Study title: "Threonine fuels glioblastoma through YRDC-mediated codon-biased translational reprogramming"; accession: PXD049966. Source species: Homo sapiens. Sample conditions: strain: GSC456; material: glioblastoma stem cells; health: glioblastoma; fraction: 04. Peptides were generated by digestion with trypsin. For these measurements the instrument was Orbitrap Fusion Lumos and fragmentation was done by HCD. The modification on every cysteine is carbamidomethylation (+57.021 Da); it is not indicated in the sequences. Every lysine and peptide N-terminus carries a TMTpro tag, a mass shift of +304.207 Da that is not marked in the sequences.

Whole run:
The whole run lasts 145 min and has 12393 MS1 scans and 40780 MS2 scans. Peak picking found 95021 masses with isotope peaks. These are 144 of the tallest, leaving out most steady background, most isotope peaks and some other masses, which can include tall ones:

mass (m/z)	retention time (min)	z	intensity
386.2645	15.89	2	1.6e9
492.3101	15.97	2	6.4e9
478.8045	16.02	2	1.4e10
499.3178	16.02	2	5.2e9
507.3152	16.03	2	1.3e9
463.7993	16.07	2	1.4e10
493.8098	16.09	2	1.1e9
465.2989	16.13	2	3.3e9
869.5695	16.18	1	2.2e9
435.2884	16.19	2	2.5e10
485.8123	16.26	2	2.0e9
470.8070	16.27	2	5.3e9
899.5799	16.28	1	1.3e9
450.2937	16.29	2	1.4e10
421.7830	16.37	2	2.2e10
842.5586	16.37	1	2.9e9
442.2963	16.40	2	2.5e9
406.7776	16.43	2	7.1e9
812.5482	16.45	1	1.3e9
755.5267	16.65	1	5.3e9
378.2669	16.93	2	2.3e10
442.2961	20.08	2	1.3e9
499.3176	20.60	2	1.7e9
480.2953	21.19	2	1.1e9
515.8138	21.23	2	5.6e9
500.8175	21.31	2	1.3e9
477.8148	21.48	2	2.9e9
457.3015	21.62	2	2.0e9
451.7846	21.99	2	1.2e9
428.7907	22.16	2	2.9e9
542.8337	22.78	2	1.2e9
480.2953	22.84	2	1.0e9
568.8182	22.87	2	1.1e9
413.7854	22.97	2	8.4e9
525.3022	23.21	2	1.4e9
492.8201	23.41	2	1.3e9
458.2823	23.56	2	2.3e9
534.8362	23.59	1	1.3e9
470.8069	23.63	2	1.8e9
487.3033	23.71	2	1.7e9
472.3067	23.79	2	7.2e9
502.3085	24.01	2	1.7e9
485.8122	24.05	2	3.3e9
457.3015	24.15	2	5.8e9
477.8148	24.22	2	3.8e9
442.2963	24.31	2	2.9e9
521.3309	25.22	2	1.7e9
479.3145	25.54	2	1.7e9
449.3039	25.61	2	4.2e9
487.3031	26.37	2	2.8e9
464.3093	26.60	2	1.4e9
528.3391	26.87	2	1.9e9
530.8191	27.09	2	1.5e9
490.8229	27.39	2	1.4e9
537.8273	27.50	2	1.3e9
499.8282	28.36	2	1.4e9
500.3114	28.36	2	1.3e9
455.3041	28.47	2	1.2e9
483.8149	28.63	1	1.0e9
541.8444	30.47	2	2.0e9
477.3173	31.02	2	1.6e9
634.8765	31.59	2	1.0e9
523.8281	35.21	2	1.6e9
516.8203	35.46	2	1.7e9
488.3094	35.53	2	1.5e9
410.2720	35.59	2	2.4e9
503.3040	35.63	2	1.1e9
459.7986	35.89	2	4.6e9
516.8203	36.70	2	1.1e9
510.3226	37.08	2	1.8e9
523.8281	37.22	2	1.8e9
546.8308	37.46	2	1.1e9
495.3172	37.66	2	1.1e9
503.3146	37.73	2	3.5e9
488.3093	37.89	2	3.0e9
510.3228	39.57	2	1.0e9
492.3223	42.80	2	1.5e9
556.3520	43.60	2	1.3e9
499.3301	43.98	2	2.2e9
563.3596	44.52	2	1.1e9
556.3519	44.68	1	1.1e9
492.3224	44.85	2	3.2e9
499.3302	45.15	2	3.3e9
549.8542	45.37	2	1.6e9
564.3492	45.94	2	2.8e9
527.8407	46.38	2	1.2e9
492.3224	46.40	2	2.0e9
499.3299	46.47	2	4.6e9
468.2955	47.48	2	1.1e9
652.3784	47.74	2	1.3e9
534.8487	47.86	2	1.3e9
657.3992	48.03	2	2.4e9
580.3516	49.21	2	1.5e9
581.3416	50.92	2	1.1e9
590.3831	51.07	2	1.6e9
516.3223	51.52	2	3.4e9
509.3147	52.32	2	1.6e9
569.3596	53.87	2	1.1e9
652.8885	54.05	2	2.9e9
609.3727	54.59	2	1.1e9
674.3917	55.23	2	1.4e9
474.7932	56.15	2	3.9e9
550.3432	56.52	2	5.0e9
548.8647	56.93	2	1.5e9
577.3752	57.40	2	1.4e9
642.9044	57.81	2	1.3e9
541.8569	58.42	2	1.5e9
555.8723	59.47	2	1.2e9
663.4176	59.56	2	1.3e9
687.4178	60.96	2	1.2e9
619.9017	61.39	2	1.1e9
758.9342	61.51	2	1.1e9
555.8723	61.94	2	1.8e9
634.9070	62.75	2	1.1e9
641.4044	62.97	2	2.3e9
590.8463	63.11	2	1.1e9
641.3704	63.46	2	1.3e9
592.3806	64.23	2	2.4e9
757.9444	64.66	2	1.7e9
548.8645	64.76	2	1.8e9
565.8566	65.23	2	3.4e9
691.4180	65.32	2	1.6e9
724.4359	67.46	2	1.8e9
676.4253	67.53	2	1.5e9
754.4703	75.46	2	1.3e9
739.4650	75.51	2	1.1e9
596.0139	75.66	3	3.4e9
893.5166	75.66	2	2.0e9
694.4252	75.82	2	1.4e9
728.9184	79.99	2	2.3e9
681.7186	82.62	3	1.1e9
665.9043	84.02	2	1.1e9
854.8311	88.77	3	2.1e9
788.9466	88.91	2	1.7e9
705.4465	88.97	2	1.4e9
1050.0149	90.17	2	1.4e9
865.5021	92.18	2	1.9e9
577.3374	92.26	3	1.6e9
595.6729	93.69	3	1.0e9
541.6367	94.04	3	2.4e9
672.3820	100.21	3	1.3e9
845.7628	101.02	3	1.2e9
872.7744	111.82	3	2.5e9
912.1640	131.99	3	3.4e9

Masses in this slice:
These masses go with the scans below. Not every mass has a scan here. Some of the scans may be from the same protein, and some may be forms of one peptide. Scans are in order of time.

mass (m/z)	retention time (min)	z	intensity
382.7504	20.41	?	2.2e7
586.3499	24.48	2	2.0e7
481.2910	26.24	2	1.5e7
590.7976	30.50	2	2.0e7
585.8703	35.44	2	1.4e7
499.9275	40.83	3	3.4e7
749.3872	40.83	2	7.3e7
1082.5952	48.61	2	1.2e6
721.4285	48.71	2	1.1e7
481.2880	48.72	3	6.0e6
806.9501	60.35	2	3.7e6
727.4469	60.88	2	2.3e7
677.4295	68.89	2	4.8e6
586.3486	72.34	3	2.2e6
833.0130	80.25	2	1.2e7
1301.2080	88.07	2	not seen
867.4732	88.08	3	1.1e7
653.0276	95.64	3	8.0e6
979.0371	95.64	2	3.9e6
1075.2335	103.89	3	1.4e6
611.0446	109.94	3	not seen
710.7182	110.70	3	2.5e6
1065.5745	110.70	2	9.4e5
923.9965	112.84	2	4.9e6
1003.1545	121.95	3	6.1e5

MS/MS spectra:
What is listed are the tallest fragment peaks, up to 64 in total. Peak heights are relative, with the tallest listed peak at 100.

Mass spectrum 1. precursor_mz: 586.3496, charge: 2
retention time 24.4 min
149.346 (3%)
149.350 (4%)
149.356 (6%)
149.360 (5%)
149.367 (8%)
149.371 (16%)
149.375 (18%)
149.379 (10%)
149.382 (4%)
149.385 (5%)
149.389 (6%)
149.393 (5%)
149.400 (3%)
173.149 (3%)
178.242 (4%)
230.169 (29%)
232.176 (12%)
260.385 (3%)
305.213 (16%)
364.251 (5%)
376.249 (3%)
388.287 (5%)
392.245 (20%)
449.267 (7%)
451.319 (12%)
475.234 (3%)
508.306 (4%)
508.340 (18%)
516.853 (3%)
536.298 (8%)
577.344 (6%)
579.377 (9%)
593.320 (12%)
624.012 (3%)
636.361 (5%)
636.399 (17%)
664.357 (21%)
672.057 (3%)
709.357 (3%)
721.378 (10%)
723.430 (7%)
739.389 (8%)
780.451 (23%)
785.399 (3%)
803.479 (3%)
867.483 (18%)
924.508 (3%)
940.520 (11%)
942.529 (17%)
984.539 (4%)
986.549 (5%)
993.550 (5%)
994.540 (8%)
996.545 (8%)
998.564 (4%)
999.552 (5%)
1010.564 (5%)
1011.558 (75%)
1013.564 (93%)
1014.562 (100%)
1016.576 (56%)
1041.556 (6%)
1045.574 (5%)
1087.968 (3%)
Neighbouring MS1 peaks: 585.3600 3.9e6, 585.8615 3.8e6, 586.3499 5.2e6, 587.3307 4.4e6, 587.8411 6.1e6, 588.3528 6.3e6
Matched peaks:
m/z 305.213: intact tag
m/z 449.267: b(2)
m/z 451.319: y(1)
m/z 508.306: a(3)
m/z 536.298: b(3)
m/z 577.344: prec-H2O 2+
m/z 579.377: y(3)
m/z 593.320: b(4)
m/z 636.399: y(4)
m/z 721.378: b(6)
m/z 723.430: y(5)
Candidate: GSSGGAK
Match confidence: very low, 35%
Alternatives: GSSGAGK, very low, 35%; SGSGGAK, very low, 15%
From: Eukaryotic translation initiation factor 4 gamma 3 (EIF4G3, O43432), if the peptide is right

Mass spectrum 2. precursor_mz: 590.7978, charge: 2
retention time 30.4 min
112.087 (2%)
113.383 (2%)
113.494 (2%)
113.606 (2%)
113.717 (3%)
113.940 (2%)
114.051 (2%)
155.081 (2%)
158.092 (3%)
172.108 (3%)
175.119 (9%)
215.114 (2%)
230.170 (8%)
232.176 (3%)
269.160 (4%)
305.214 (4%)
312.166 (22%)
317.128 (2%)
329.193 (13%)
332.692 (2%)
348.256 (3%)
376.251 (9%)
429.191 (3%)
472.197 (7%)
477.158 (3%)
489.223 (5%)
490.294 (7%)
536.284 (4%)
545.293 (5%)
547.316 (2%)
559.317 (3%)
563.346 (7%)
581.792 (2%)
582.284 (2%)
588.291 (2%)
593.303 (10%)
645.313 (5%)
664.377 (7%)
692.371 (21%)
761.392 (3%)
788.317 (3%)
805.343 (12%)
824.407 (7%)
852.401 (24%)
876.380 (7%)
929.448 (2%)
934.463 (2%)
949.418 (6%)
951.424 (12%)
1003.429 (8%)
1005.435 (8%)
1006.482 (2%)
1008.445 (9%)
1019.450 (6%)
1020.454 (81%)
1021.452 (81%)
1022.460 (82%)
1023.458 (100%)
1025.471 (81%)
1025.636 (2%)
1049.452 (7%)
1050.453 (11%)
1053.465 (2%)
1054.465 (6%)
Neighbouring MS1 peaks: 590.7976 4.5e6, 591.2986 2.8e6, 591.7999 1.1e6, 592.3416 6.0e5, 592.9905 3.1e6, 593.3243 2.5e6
Matched peaks:
m/z 112.087: imm(R-NH3)
m/z 158.092: y(1)-NH3
m/z 175.119: y(1)
m/z 215.114: y(2)-NH3
m/z 305.214: intact tag
m/z 312.166: y(3)-NH3
m/z 317.128: int. CGV
m/z 329.193: y(3)
m/z 348.256: a(1)
m/z 376.251: b(1)
m/z 472.197: y(4)-NH3
m/z 477.158: int. CGVC
m/z 489.223: y(4)
m/z 536.284: b(2)
m/z 581.792: prec-H2O 2+
m/z 582.284: prec-NH3 2+
m/z 588.291: y(5)
m/z 593.303: b(3)
m/z 645.313: y(6)
m/z 664.377: a(4)
m/z 692.371: b(4)
m/z 788.317: y(7)-NH3
m/z 805.343: y(7)
m/z 824.407: a(5)
m/z 852.401: b(5)
m/z 1006.482: b(7)
Candidate: ACGVCPGR
Match confidence: high, 99%
From: Large ribosomal subunit protein eL34 (RPL34, P49207)

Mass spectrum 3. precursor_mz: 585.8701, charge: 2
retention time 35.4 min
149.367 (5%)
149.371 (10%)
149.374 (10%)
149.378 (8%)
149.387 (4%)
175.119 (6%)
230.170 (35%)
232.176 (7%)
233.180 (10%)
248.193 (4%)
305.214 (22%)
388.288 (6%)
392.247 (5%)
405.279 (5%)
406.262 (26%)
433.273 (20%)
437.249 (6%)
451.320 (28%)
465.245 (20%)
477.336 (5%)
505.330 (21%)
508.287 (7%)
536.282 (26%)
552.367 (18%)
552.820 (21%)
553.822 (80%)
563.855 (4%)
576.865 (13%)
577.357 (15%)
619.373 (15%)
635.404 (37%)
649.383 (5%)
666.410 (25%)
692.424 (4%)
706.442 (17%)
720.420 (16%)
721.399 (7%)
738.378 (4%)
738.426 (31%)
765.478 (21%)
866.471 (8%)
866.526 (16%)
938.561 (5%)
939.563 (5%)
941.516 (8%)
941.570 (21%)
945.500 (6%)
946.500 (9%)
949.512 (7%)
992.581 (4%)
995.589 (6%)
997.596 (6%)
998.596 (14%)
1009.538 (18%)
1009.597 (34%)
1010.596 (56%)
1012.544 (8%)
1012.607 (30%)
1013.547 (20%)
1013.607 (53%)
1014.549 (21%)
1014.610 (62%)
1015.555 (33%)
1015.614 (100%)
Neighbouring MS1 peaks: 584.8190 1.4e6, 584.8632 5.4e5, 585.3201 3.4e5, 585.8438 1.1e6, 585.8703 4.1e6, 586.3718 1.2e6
Matched peaks: no assignments
Candidate: not identified

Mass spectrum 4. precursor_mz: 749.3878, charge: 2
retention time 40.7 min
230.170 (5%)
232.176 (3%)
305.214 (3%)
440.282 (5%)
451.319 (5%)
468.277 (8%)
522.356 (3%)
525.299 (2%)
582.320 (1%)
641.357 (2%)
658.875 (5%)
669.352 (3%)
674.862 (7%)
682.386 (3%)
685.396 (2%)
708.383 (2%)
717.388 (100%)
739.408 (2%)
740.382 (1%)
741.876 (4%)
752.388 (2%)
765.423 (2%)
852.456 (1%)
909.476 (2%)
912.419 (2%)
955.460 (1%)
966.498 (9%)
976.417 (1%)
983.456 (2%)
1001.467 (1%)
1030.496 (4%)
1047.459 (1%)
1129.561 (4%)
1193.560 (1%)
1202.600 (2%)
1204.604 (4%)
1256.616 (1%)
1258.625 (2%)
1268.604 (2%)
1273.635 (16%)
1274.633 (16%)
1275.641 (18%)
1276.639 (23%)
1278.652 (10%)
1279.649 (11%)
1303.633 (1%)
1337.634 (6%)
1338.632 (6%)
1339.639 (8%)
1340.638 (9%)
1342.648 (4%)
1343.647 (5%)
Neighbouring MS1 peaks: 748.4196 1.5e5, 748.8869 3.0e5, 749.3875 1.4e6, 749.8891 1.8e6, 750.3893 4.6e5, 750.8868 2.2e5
Matched peaks:
m/z 305.214: intact tag
m/z 440.282: a(1)
m/z 451.319: y(1)
m/z 468.277: b(1)
m/z 522.356: y(2)
m/z 525.299: b(2)
m/z 582.320: b(3)
m/z 641.357: a(4)
m/z 669.352: b(4)
m/z 682.386: y(3)
m/z 717.388: prec-CH4SO 2+
m/z 740.382: prec-H2O 2+
m/z 752.388: b(5)-CH4SO
m/z 765.423: y(4)-CH4SO
m/z 852.456: y(5)-CH4SO
m/z 909.476: y(6)-CH4SO
m/z 912.419: b(6)-CH4SO
m/z 955.460: y(6)-H2O
m/z 966.498: y(7)-CH4SO
m/z 976.417: b(6)
m/z 983.456: b(7)-CH4SO
m/z 1030.496: y(7)
m/z 1047.459: b(7)
Candidate: YGGSM[Oxidation]CAK
Match confidence: fairly high, 90%
From: Large ribosomal subunit protein eL34 (RPL34, P49207)

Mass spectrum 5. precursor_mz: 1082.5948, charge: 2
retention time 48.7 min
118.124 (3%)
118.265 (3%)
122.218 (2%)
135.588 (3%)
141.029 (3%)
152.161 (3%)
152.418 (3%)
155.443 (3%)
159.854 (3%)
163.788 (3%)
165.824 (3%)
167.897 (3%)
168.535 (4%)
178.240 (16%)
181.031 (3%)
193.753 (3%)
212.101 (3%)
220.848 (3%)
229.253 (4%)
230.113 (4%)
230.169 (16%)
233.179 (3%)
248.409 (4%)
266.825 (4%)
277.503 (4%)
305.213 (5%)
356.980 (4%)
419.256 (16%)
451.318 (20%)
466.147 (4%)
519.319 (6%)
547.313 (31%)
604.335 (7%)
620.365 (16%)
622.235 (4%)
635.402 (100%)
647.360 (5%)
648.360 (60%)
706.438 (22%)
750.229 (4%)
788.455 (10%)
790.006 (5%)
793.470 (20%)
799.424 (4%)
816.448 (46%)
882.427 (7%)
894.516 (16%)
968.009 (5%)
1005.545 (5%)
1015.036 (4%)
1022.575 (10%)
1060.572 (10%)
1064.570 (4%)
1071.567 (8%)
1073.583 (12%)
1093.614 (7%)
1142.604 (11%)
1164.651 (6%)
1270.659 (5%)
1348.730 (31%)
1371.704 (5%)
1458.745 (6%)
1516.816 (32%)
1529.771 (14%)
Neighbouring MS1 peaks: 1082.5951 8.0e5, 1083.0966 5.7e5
Matched peaks:
m/z 212.101: int. QT-H2O
m/z 230.113: int. QT
m/z 305.213: intact tag
m/z 419.256: b(1)
m/z 451.318: y(1)
m/z 519.319: a(2)
m/z 547.313: b(2)
m/z 620.365: a(3)
m/z 635.402: y(3)
m/z 648.360: b(3)
m/z 706.438: y(4)
m/z 788.455: a(5)
m/z 793.470: y(5)
m/z 799.424: b(5)-NH3
m/z 816.448: b(5)
m/z 894.516: y(6)
m/z 1005.545: y(7)-NH3
m/z 1022.575: y(7)
m/z 1071.567: b(8)
m/z 1073.583: prec-H2O 2+
m/z 1093.614: y(8)
m/z 1142.604: b(9)
m/z 1164.651: y(9)
m/z 1270.659: b(10)
m/z 1348.730: y(11)
m/z 1371.704: b(11)
m/z 1458.745: b(12)
m/z 1516.816: y(13)
m/z 1529.771: b(13)
Candidate: NQTPAPSAAQTSAPSK
Match confidence: high, 99%
From: Disco-interacting protein 2 homolog B (DIP2B, Q9P265)

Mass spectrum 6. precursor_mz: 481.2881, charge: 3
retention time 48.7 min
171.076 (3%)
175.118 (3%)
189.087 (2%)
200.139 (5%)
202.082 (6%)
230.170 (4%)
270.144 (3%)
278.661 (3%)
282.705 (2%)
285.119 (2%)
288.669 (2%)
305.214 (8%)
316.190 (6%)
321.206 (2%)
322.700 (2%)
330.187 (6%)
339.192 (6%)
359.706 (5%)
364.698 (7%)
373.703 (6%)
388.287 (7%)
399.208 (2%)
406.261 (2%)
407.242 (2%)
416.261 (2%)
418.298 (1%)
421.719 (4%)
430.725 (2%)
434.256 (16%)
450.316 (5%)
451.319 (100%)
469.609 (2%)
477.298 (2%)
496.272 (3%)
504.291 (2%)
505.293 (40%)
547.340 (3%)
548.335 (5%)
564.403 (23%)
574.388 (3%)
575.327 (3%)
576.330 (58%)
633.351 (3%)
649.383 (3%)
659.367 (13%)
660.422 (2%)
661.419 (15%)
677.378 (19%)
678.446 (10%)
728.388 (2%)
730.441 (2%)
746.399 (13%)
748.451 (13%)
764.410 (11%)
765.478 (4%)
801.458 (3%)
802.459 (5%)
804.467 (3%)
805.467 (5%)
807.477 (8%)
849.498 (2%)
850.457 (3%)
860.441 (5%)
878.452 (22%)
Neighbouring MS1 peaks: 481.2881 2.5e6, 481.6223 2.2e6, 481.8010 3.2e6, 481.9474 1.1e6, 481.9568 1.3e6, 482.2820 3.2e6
Matched peaks:
m/z 171.076: int. TS-H2O
m/z 189.087: int. TS
m/z 202.082: int. SN
m/z 282.705: y(2) 2+
m/z 305.214: intact tag
m/z 406.261: a(1)
m/z 434.256: b(1)
m/z 451.319: y(1)
m/z 477.298: a(2)
m/z 505.293: b(2)
m/z 548.335: a(3)
m/z 564.403: y(2)
m/z 576.330: b(3)
m/z 649.383: a(4)
m/z 659.367: b(4)-H2O
m/z 661.419: y(3)-NH3
m/z 677.378: b(4)
m/z 678.446: y(3)
m/z 746.399: b(5)-H2O
m/z 748.451: y(4)-NH3
m/z 764.410: b(5)
m/z 765.478: y(4)
m/z 849.498: y(5)-NH3
m/z 850.457: a(6)
m/z 860.441: b(6)-H2O
m/z 878.452: b(6)
Candidate: EAATSNLK
Match confidence: high, 99%
From: Serine/threonine-protein phosphatase 2A 65 kDa regulatory subunit A alpha isoform (PPP2R1A, P30153)

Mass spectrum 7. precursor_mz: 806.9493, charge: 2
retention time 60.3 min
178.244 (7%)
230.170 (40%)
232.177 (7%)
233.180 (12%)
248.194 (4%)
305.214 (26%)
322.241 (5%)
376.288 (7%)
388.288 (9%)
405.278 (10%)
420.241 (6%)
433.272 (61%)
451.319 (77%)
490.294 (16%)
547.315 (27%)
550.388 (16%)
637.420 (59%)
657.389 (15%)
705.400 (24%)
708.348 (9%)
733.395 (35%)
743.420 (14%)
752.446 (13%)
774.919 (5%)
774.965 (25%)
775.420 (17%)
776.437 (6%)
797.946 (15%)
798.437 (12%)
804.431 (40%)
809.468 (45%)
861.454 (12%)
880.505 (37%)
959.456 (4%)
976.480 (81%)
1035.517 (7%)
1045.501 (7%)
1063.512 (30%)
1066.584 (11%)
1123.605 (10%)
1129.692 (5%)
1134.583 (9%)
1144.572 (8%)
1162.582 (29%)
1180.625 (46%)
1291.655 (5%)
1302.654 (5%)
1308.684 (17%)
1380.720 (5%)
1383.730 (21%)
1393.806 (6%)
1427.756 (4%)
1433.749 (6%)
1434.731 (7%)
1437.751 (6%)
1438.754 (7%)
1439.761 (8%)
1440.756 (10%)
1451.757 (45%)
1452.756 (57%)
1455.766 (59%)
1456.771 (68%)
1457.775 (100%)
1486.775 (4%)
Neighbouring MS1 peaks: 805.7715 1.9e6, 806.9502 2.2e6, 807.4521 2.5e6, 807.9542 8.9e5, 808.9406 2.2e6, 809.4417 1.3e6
Matched peaks:
m/z 305.214: intact tag
m/z 405.278: a(1)
m/z 433.272: b(1)
m/z 451.319: y(1)
m/z 490.294: b(2)
m/z 547.315: b(3)
m/z 550.388: y(2)
m/z 637.420: y(3)
m/z 705.400: a(4)
m/z 733.395: b(4)
m/z 752.446: y(4)
m/z 776.437: a(5)
m/z 797.946: prec-H2O 2+
m/z 798.437: prec-NH3 2+
m/z 804.431: b(5)
m/z 809.468: y(5)
m/z 861.454: b(6)
m/z 880.505: y(6)
m/z 959.456: b(7)-NH3
m/z 976.480: b(7)
m/z 1035.517: a(8)
m/z 1045.501: b(8)-H2O
m/z 1063.512: b(8)
m/z 1066.584: y(7)
m/z 1123.605: y(8)
m/z 1134.583: a(9)
m/z 1144.572: b(9)-H2O
m/z 1162.582: b(9)
m/z 1180.625: y(9)
Candidate: QGGWAGDSVK
Match confidence: high, 99%
From: Intraflagellar transport protein 43 homolog (IFT43, Q96FT9)

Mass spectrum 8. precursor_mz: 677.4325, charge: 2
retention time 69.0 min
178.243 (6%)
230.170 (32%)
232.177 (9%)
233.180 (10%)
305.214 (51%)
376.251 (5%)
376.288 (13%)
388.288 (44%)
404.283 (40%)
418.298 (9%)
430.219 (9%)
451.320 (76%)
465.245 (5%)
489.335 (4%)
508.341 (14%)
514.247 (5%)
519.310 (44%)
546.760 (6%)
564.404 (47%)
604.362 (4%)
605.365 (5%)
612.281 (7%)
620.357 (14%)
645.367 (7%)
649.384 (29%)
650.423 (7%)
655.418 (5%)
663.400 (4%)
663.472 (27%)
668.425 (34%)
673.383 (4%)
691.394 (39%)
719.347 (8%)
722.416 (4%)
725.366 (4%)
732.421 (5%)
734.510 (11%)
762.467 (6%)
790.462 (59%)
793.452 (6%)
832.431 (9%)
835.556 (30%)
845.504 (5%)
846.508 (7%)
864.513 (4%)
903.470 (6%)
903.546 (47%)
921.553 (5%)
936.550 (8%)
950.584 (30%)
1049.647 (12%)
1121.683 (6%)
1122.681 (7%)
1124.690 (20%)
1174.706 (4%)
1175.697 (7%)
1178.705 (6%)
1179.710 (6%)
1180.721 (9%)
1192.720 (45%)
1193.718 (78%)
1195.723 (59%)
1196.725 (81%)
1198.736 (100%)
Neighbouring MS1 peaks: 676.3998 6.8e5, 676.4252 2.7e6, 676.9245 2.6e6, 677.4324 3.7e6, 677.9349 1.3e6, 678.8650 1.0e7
Matched peaks:
m/z 305.214: intact tag
m/z 376.288: a(1)
m/z 404.283: b(1)
m/z 451.320: y(1)
m/z 519.310: b(2)
m/z 564.404: y(2)
m/z 620.357: b(3)
m/z 663.400: a(4)
m/z 663.472: y(3)
m/z 668.425: prec-H2O 2+
m/z 673.383: b(4)-H2O
m/z 691.394: b(4)
m/z 734.510: y(4)
m/z 762.467: a(5)
m/z 790.462: b(5)
m/z 835.556: y(5)
m/z 903.546: b(6)
m/z 950.584: y(6)
Candidate: VDTAVIK
Match confidence: high, 99%
From: Eukaryotic translation initiation factor 4 gamma 3 (EIF4G3, O43432)

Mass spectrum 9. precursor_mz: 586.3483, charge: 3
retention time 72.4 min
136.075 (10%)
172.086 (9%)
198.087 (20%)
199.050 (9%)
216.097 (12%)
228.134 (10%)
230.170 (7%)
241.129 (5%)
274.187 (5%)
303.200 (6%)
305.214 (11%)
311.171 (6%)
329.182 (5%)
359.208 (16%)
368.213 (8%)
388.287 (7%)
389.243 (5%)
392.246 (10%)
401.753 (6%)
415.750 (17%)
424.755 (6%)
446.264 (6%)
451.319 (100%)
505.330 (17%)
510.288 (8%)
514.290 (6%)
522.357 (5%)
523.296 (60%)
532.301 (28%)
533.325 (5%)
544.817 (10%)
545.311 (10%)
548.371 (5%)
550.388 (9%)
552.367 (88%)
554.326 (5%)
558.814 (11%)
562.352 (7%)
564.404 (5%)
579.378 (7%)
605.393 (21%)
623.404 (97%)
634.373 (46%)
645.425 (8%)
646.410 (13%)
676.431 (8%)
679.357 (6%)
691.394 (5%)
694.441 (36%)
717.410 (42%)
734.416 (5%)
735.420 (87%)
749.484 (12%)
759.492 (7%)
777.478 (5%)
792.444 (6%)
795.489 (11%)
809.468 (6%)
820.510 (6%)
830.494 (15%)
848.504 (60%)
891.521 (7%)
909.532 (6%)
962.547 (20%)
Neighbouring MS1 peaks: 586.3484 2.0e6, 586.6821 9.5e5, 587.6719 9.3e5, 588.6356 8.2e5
Matched peaks:
m/z 198.087: int. NT-H2O
m/z 216.097: int. NT
m/z 228.134: int. LN
m/z 303.200: y(3)-H2O 2+
m/z 305.214: intact tag
m/z 311.171: int. TLN-H2O
m/z 329.182: int. TLN
m/z 389.243: y(5)-H2O 2+
m/z 392.246: b(1)
m/z 446.264: y(6)-H2O 2+
m/z 451.319: y(1)
m/z 505.330: b(2)
m/z 552.367: y(2)
m/z 605.393: y(3)-H2O
m/z 623.404: y(3)
m/z 634.373: b(3)
m/z 676.431: y(4)-H2O
m/z 694.441: y(4)
m/z 717.410: b(4)-H2O
m/z 735.420: b(4)
m/z 777.478: y(5)-H2O
m/z 795.489: y(5)
m/z 820.510: a(5)
m/z 830.494: b(5)-H2O
m/z 848.504: b(5)
m/z 891.521: y(6)-H2O
m/z 909.532: y(6)
m/z 962.547: b(6)
Candidate: SLETLNTAATK
Match confidence: high, 99%
From: Spatacsin (SPG11, Q96JI7)

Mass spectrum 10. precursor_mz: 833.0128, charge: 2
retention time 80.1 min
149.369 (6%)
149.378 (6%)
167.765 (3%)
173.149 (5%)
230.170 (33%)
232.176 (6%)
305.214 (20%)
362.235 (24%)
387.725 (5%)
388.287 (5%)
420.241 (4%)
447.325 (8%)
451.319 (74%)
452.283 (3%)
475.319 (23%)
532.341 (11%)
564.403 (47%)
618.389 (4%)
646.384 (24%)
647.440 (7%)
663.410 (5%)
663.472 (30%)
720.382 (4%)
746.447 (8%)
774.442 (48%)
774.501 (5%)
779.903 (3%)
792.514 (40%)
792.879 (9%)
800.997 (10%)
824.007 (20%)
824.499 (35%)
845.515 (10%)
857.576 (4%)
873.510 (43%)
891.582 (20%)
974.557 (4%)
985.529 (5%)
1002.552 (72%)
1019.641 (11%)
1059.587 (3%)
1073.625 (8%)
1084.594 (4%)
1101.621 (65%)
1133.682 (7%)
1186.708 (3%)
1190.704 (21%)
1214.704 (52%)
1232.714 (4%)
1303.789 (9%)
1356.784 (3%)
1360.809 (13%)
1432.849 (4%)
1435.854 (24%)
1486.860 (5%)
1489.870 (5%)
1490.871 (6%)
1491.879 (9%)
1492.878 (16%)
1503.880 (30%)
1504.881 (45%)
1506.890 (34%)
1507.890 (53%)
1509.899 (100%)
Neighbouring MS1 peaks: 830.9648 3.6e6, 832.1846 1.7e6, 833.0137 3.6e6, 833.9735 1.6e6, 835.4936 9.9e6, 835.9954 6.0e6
Matched peaks:
m/z 305.214: intact tag
m/z 362.235: b(1)
m/z 447.325: a(2)
m/z 451.319: y(1)
m/z 475.319: b(2)
m/z 532.341: b(3)
m/z 564.403: y(2)
m/z 618.389: a(4)
m/z 646.384: b(4)
m/z 663.472: y(3)
m/z 746.447: a(5)
m/z 774.442: b(5)
m/z 774.501: y(4)-H2O
m/z 792.514: y(4)
m/z 824.007: prec-H2O 2+
m/z 824.499: prec-NH3 2+
m/z 845.515: a(6)
m/z 873.510: b(6)
m/z 891.582: y(5)
m/z 974.557: a(7)
m/z 985.529: b(7)-NH3
m/z 1002.552: b(7)
m/z 1019.641: y(6)
m/z 1073.625: a(8)
m/z 1084.594: b(8)-NH3
m/z 1101.621: b(8)
m/z 1133.682: y(7)
m/z 1186.708: a(9)
m/z 1190.704: y(8)
m/z 1214.704: b(9)
m/z 1303.789: y(9)
Candidate: GLGNQVEVLK
Match confidence: high, 99%
From: Disco-interacting protein 2 homolog B (DIP2B, Q9P265)

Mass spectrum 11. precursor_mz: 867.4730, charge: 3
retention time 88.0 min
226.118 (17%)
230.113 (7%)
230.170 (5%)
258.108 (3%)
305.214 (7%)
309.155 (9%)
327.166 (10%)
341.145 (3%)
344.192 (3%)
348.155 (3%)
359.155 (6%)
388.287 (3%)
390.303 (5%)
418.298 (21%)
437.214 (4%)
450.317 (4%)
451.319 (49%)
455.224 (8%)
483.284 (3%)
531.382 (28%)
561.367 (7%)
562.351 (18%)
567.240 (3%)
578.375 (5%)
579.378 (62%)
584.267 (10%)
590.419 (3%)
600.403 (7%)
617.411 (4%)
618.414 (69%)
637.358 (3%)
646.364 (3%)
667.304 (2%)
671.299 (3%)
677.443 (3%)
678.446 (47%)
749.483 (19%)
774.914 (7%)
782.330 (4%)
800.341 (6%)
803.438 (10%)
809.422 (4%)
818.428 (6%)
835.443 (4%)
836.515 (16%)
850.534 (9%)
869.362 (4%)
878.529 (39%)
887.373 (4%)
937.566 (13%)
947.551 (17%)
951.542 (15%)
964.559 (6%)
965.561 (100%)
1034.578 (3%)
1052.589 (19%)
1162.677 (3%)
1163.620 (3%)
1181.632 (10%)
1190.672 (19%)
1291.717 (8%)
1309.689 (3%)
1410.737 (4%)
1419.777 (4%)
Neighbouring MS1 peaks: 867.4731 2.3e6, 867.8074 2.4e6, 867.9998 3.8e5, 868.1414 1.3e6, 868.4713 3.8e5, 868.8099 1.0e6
Matched peaks:
m/z 226.118: int. PQ
m/z 230.113: int. QT
m/z 258.108: int. QE
m/z 305.214: intact tag
m/z 309.155: int. PQT-H2O
m/z 327.166: int. PQT
m/z 341.145: int. TQE-H2O
m/z 348.155: int. SPY
m/z 359.155: int. TQE
m/z 390.303: a(1)
m/z 418.298: b(1)
m/z 451.319: y(1)
m/z 455.224: int. PQTQ
m/z 531.382: b(2)
m/z 561.367: y(2)-H2O
m/z 562.351: y(2)-NH3
m/z 579.378: y(2)
m/z 584.267: int. PQTQE
m/z 590.419: a(3)
m/z 600.403: b(3)-H2O
m/z 618.414: b(3)
m/z 678.446: y(3)
m/z 749.483: y(4)
m/z 809.422: y(12)-H2O 2+
m/z 818.428: y(12) 2+
m/z 836.515: y(5)
m/z 850.534: a(5)
m/z 878.529: b(5)
m/z 937.566: a(6)
m/z 947.551: b(6)-H2O
m/z 951.542: y(6)
m/z 965.561: b(6)
m/z 1034.578: y(7)-H2O
m/z 1052.589: y(7)
m/z 1162.677: a(8)
m/z 1163.620: y(8)-H2O
m/z 1181.632: y(8)
m/z 1190.672: b(8)
m/z 1291.717: b(9)
m/z 1309.689: y(9)
m/z 1410.737: y(10)
m/z 1419.777: b(10)
Candidate: LLSPYSPQTQETDSAVQK
Match confidence: high, 99%
From: Disco-interacting protein 2 homolog B (DIP2B, Q9P265)

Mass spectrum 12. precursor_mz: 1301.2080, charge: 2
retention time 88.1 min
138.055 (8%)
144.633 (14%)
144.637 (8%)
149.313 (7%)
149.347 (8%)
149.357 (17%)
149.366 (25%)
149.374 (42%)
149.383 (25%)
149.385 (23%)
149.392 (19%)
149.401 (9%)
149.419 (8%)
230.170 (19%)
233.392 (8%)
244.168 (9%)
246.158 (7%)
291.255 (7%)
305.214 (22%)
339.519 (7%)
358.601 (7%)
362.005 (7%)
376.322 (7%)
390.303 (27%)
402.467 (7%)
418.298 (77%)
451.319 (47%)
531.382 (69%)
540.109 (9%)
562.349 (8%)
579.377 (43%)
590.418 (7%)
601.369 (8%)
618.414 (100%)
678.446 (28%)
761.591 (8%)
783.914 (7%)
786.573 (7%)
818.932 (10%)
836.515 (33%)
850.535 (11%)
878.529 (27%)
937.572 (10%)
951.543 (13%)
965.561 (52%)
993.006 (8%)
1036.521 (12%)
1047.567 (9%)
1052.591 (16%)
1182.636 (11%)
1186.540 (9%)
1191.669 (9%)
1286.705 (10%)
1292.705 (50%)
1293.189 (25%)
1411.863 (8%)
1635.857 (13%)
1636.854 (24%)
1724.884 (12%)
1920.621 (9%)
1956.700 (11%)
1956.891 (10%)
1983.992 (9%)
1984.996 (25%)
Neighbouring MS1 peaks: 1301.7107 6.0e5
Matched peaks:
m/z 305.214: intact tag
m/z 390.303: a(1)
m/z 418.298: b(1)
m/z 451.319: y(1)
m/z 531.382: b(2)
m/z 562.349: y(2)-NH3
m/z 579.377: y(2)
m/z 590.418: a(3)
m/z 618.414: b(3)
m/z 678.446: y(3)
m/z 836.515: y(5)
m/z 850.535: a(5)
m/z 878.529: b(5)
m/z 937.572: a(6)
m/z 951.543: y(6)
m/z 965.561: b(6)
m/z 1052.591: y(7)
m/z 1635.857: y(12)
m/z 1636.854: y(12) isotope
Candidate: LLSPYSPQTQETDSAVQK via the M+1 peak
Match confidence: fairly high, 90%
Alternatives: LLSPYSPQ[Deamidated]TQETDSAVQK, very low, 5%
From: Disco-interacting protein 2 homolog B (DIP2B, Q9P265)

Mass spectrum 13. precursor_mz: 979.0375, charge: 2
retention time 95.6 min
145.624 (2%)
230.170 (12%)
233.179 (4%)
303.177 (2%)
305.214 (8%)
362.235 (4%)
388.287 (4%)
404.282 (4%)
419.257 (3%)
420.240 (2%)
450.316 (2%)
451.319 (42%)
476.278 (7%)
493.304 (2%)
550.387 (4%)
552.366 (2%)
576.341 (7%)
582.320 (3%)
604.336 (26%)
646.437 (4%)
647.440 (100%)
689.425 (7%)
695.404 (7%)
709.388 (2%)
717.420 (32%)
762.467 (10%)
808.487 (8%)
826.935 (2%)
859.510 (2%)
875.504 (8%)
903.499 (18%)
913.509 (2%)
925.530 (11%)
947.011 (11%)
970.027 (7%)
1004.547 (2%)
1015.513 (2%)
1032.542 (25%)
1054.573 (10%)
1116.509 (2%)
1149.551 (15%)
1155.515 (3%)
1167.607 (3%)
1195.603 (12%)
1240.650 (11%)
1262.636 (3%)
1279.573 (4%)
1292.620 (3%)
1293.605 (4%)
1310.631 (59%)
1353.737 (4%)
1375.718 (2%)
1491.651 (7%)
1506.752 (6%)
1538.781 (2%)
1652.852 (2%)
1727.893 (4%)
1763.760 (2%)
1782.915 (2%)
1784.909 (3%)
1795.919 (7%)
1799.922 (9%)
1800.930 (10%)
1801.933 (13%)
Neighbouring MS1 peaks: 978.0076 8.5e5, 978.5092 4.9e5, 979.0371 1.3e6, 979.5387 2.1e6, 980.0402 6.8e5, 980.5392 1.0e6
Matched peaks:
m/z 305.214: intact tag
m/z 362.235: b(1)
m/z 451.319: y(1)
m/z 476.278: b(2)
m/z 550.387: y(2)
m/z 576.341: a(3)
m/z 604.336: b(3)
m/z 647.440: y(3)
m/z 689.425: a(4)
m/z 717.420: b(4)
m/z 762.467: y(4)
m/z 875.504: a(5)
m/z 903.499: b(5)
m/z 925.530: y(5)
m/z 970.027: prec-H2O 2+
m/z 1004.547: a(6)
m/z 1015.513: b(6)-NH3
m/z 1032.542: b(6)
m/z 1054.573: y(6)
m/z 1167.607: a(7)
m/z 1195.603: b(7)
m/z 1240.650: y(7)
m/z 1292.620: b(8)-H2O
m/z 1293.605: b(8)-NH3
m/z 1310.631: b(8)
m/z 1353.737: y(8)
m/z 1506.752: b(10)
Candidate: GNQLWEYDPVK
Match confidence: high, 99%
From: Polypeptide N-acetylgalactosaminyltransferase 1 (GALNT1, Q10472)

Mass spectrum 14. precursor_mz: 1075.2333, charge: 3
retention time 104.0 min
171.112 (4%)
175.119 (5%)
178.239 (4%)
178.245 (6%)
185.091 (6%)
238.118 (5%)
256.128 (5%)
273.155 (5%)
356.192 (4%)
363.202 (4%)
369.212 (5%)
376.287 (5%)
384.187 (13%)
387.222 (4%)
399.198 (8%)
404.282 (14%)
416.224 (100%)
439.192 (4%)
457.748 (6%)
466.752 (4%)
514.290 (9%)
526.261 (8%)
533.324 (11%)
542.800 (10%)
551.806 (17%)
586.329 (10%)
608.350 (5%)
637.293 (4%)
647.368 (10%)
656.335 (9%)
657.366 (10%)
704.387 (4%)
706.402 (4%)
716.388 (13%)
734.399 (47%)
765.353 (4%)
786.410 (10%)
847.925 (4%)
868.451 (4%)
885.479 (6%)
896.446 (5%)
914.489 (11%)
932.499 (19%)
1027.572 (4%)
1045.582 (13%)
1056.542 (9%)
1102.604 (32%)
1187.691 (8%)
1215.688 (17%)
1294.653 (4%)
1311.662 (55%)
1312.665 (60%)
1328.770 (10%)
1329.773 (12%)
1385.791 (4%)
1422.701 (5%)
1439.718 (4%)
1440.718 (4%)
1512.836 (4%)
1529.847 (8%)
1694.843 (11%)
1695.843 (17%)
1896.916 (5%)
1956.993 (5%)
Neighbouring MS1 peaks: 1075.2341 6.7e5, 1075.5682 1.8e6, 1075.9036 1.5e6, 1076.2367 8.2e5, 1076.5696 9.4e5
Matched peaks:
m/z 171.112: int. LG
m/z 175.119: y(1)
m/z 185.091: int. SP
m/z 238.118: int. PSA-H2O
m/z 256.128: int. PSA
m/z 369.212: int. PTLG
m/z 376.287: a(1)
m/z 384.187: int. PSAQ
m/z 399.198: y(4)-NH3
m/z 404.282: b(1)
m/z 416.224: y(4)
m/z 526.261: int. PGTGNV
m/z 533.324: b(2)
m/z 586.329: y(6)
m/z 647.368: b(4)
m/z 656.335: y(14) 2+
m/z 657.366: y(7)
m/z 706.402: a(5)
m/z 716.388: b(5)-H2O
m/z 734.399: b(5)
m/z 786.410: y(8)
m/z 847.925: y(18) 2+
m/z 868.451: y(9)-NH3
m/z 885.479: y(9)
m/z 914.489: b(7)-H2O
m/z 932.499: b(7)
m/z 1027.572: b(8)-H2O
m/z 1045.582: b(8)
m/z 1056.542: y(11)
m/z 1102.604: b(9)
m/z 1187.691: a(10)
m/z 1215.688: b(10)
m/z 1311.662: y(14)
m/z 1312.665: y(14) isotope
m/z 1328.770: b(11)
m/z 1329.773: b(11) isotope
m/z 1385.791: b(12)
m/z 1422.701: y(15)-NH3
m/z 1439.718: y(15)
m/z 1440.718: y(15) isotope
m/z 1529.847: b(14)
m/z 1694.843: y(18)
m/z 1695.843: y(18) isotope
Candidate: VEGGSPTLGLLGGSPSAQPGTGNVEAGIPSGR
Match confidence: high, 99%
From: Inositol-trisphosphate 3-kinase B (ITPKB, P27987)

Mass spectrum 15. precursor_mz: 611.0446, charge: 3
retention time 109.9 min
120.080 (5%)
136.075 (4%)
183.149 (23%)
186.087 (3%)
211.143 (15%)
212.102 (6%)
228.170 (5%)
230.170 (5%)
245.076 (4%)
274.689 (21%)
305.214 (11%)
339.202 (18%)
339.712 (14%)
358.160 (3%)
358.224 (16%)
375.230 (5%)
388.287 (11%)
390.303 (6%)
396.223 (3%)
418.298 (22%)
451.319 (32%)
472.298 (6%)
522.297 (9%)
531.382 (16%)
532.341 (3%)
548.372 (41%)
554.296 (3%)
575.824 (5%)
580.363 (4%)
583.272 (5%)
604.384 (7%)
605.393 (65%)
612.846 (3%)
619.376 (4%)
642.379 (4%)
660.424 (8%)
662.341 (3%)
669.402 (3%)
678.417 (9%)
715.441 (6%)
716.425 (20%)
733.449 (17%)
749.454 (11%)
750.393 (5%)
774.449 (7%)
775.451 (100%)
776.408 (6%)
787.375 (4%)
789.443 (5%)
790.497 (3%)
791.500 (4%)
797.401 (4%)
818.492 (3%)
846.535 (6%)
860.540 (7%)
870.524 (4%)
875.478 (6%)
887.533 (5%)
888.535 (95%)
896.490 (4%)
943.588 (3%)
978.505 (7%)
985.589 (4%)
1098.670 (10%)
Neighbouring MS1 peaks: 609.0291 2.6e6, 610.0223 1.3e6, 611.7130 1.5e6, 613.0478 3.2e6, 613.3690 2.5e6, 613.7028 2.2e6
Matched peaks:
m/z 183.149: int. LP-CO
m/z 186.087: int. QG
m/z 211.143: int. LP
m/z 245.076: int. ED
m/z 274.689: y(2) 2+
m/z 305.214: intact tag
m/z 339.202: int. PIQ
m/z 358.160: int. LED
m/z 390.303: a(1)
m/z 396.223: int. PIQG
m/z 418.298: b(1)
m/z 451.319: y(1)
m/z 472.298: y(6) 2+
m/z 531.382: b(2)
m/z 548.372: y(2)
m/z 605.393: y(3)
m/z 660.424: b(3)
m/z 715.441: y(4)-H2O
m/z 716.425: y(4)-NH3
m/z 733.449: y(4)
m/z 775.451: b(4)
m/z 846.535: y(5)
m/z 860.540: a(5)
m/z 870.524: b(5)-H2O
m/z 888.535: b(5)
m/z 943.588: y(6)
m/z 985.589: b(6)
m/z 1098.670: b(7)
Candidate: ILEDLPIQGPK
Match confidence: high, 99%
From: Spatacsin (SPG11, Q96JI7)

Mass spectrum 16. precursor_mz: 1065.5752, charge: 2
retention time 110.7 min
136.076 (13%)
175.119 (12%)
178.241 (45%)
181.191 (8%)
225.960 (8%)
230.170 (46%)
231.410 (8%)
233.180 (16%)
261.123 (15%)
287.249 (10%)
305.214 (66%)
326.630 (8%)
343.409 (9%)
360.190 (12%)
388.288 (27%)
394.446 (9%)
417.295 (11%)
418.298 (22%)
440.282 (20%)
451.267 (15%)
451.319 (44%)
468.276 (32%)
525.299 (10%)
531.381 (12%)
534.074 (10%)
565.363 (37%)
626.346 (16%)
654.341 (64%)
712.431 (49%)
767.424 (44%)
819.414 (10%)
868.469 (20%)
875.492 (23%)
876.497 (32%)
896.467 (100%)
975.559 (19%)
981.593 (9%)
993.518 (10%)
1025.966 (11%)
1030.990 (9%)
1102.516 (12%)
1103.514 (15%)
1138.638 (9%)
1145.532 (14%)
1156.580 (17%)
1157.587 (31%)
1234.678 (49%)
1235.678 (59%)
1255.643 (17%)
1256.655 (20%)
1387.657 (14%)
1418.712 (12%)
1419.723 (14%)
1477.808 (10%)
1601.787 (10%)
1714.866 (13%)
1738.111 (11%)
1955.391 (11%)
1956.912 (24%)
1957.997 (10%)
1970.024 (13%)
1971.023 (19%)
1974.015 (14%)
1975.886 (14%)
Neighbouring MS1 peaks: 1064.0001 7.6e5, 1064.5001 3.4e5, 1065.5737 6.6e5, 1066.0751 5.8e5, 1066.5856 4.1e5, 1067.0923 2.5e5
Matched peaks:
m/z 136.076: imm(Y)
m/z 261.123: int. PY
m/z 305.214: intact tag
m/z 360.190: int. PYV
m/z 440.282: a(1)
m/z 451.319: y(1)
m/z 468.276: b(1)
m/z 525.299: b(2)
m/z 565.363: y(2)
m/z 626.346: a(3)
m/z 654.341: b(3)
m/z 712.431: y(3)
m/z 767.424: b(4)
m/z 868.469: a(5)
m/z 875.492: y(4)
m/z 896.467: b(5)
m/z 993.518: b(6)
m/z 1156.580: b(7)
m/z 1234.678: y(7)
m/z 1235.678: y(7) isotope
m/z 1255.643: b(8)
m/z 1256.655: b(8) isotope
m/z 1418.712: b(9)
m/z 1419.723: b(9) isotope
Candidate: YGELEPYVYFNK
Match confidence: high, 99%
From: Sideroflexin-2 (SFXN2, Q96NB2)

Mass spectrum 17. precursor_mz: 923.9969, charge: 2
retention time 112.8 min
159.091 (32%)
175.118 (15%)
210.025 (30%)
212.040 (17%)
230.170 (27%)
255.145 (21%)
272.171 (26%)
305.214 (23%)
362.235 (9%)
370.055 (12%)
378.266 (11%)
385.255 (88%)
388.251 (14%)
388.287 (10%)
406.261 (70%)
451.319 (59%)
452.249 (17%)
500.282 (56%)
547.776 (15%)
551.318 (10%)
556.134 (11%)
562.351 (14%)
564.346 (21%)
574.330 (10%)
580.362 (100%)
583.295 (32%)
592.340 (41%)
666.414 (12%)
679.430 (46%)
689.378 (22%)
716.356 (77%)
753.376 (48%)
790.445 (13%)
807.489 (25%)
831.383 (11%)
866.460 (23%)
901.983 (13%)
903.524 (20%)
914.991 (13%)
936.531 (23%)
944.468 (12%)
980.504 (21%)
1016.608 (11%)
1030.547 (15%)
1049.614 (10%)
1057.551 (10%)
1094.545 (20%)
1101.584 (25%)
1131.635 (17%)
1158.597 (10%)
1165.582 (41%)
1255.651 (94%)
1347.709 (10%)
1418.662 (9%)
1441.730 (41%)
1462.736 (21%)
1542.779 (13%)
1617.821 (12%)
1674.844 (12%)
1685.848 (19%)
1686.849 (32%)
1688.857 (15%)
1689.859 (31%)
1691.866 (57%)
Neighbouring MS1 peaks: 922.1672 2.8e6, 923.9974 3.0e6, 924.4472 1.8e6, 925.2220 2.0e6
Matched peaks:
m/z 159.091: imm(W)
m/z 175.118: y(1)
m/z 255.145: y(2)-NH3
m/z 272.171: y(2)
m/z 305.214: intact tag
m/z 378.266: a(1)
m/z 385.255: y(3)
m/z 406.261: b(1)
m/z 500.282: y(4)
m/z 564.346: a(2)
m/z 574.330: b(2)-H2O
m/z 592.340: b(2)
m/z 716.356: y(6)
m/z 790.445: b(4)
m/z 831.383: y(7)
m/z 903.524: b(5)
m/z 914.991: prec-H2O 2+
m/z 944.468: y(8)
m/z 1016.608: b(6)
m/z 1057.551: y(9)
m/z 1131.635: b(7)
m/z 1158.597: y(10)
m/z 1255.651: y(11)
m/z 1347.709: b(9)
m/z 1441.730: y(12)
m/z 1462.736: b(10)
Candidate: TWPTIIDTDDLPR
Match confidence: high, 99%
From: Disco-interacting protein 2 homolog B (DIP2B, Q9P265)

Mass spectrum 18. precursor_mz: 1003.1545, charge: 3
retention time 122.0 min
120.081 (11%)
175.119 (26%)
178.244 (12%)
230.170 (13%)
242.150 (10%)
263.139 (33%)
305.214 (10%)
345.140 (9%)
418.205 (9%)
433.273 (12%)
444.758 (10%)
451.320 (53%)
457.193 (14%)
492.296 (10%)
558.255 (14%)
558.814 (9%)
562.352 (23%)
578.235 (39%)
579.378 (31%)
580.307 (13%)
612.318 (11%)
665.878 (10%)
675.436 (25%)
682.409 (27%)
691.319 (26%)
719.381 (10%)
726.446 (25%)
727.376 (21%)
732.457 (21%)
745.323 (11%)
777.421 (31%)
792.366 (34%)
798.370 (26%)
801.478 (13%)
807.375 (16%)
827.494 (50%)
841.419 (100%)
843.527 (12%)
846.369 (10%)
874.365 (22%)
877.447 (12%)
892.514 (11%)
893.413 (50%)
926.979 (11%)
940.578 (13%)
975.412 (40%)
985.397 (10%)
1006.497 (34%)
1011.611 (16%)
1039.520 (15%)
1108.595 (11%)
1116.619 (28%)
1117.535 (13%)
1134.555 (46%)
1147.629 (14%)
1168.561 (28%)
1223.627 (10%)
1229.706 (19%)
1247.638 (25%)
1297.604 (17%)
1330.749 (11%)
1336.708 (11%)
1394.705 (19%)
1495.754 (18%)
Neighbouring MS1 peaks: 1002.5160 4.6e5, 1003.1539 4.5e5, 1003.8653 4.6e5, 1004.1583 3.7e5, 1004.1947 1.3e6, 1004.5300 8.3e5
Matched peaks:
m/z 120.081: imm(F)
m/z 175.119: y(1)
m/z 242.150: int. LQ
m/z 305.214: intact tag
m/z 345.140: int. ESQ
m/z 418.205: y(3)
m/z 433.273: b(1)
m/z 457.193: int. PTEE
m/z 578.235: y(4)
m/z 580.307: b(2)
m/z 691.319: y(5)
m/z 727.376: b(3)
m/z 777.421: b(4)-CH4SO
m/z 792.366: y(6)
m/z 841.419: b(4)
m/z 893.413: y(7)
m/z 1006.497: y(8)
m/z 1039.520: b(6)
m/z 1117.535: y(9)-NH3
m/z 1134.555: y(9)
m/z 1168.561: b(7)
m/z 1247.638: y(10)
m/z 1297.604: b(8)
m/z 1394.705: y(11)
m/z 1495.754: y(12)
Candidate: QM[Oxidation]FNPTEESQTFLQLTTLCQDR
Match confidence: high, 99%
From: Spatacsin (SPG11, Q96JI7)

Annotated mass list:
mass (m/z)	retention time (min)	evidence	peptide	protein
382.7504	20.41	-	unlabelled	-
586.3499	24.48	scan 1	GSSGGAK (only a guess)	EIF4G3, if the peptide is right
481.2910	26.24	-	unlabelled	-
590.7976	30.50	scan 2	ACGVCPGR	RPL34
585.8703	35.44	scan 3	unlabelled	-
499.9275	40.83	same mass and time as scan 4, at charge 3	YGGSM[Oxidation]CAK	RPL34
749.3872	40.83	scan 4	YGGSM[Oxidation]CAK	RPL34
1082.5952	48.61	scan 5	NQTPAPSAAQTSAPSK	DIP2B
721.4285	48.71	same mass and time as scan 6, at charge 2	EAATSNLK	PPP2R1A
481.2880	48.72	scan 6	EAATSNLK	PPP2R1A
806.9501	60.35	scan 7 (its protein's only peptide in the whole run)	QGGWAGDSVK	IFT43 (rests on one peptide)
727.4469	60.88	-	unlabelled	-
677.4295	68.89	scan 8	VDTAVIK	EIF4G3
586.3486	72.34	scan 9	SLETLNTAATK	SPG11
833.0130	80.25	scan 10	GLGNQVEVLK	DIP2B
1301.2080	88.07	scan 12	LLSPYSPQTQETDSAVQK via the M+1 peak	DIP2B
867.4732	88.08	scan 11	LLSPYSPQTQETDSAVQK	DIP2B
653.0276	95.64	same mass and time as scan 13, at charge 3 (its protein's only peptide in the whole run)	GNQLWEYDPVK	GALNT1 (rests on one peptide)
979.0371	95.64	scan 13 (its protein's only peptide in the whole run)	GNQLWEYDPVK	GALNT1 (rests on one peptide)
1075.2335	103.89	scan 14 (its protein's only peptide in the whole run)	VEGGSPTLGLLGGSPSAQPGTGNVEAGIPSGR	ITPKB (rests on one peptide)
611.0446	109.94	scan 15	ILEDLPIQGPK	SPG11
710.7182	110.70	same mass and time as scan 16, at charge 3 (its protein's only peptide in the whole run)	YGELEPYVYFNK	SFXN2 (rests on one peptide)
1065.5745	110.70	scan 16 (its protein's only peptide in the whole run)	YGELEPYVYFNK	SFXN2 (rests on one peptide)
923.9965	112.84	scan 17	TWPTIIDTDDLPR	DIP2B
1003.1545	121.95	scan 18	QM[Oxidation]FNPTEESQTFLQLTTLCQDR	SPG11

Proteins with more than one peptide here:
- Scans 2 and 4: 2 peptides of Large ribosomal subunit protein eL34 (RPL34, P49207). These scans cover residues 45-52 and 78-85 of its 117 residues.
- Scans 5, 10, 11, 12 and 17: 4 peptides of Disco-interacting protein 2 homolog B (DIP2B, Q9P265). These scans cover residues 48-65, 69-84, 1126-1138 and 1261-1270 of its 1576 residues.
- Scans 9, 15 and 18: 3 peptides of Spatacsin (SPG11, Q96JI7). These scans cover residues 301-311, 1578-1588 and 2072-2093 of its 2443 residues.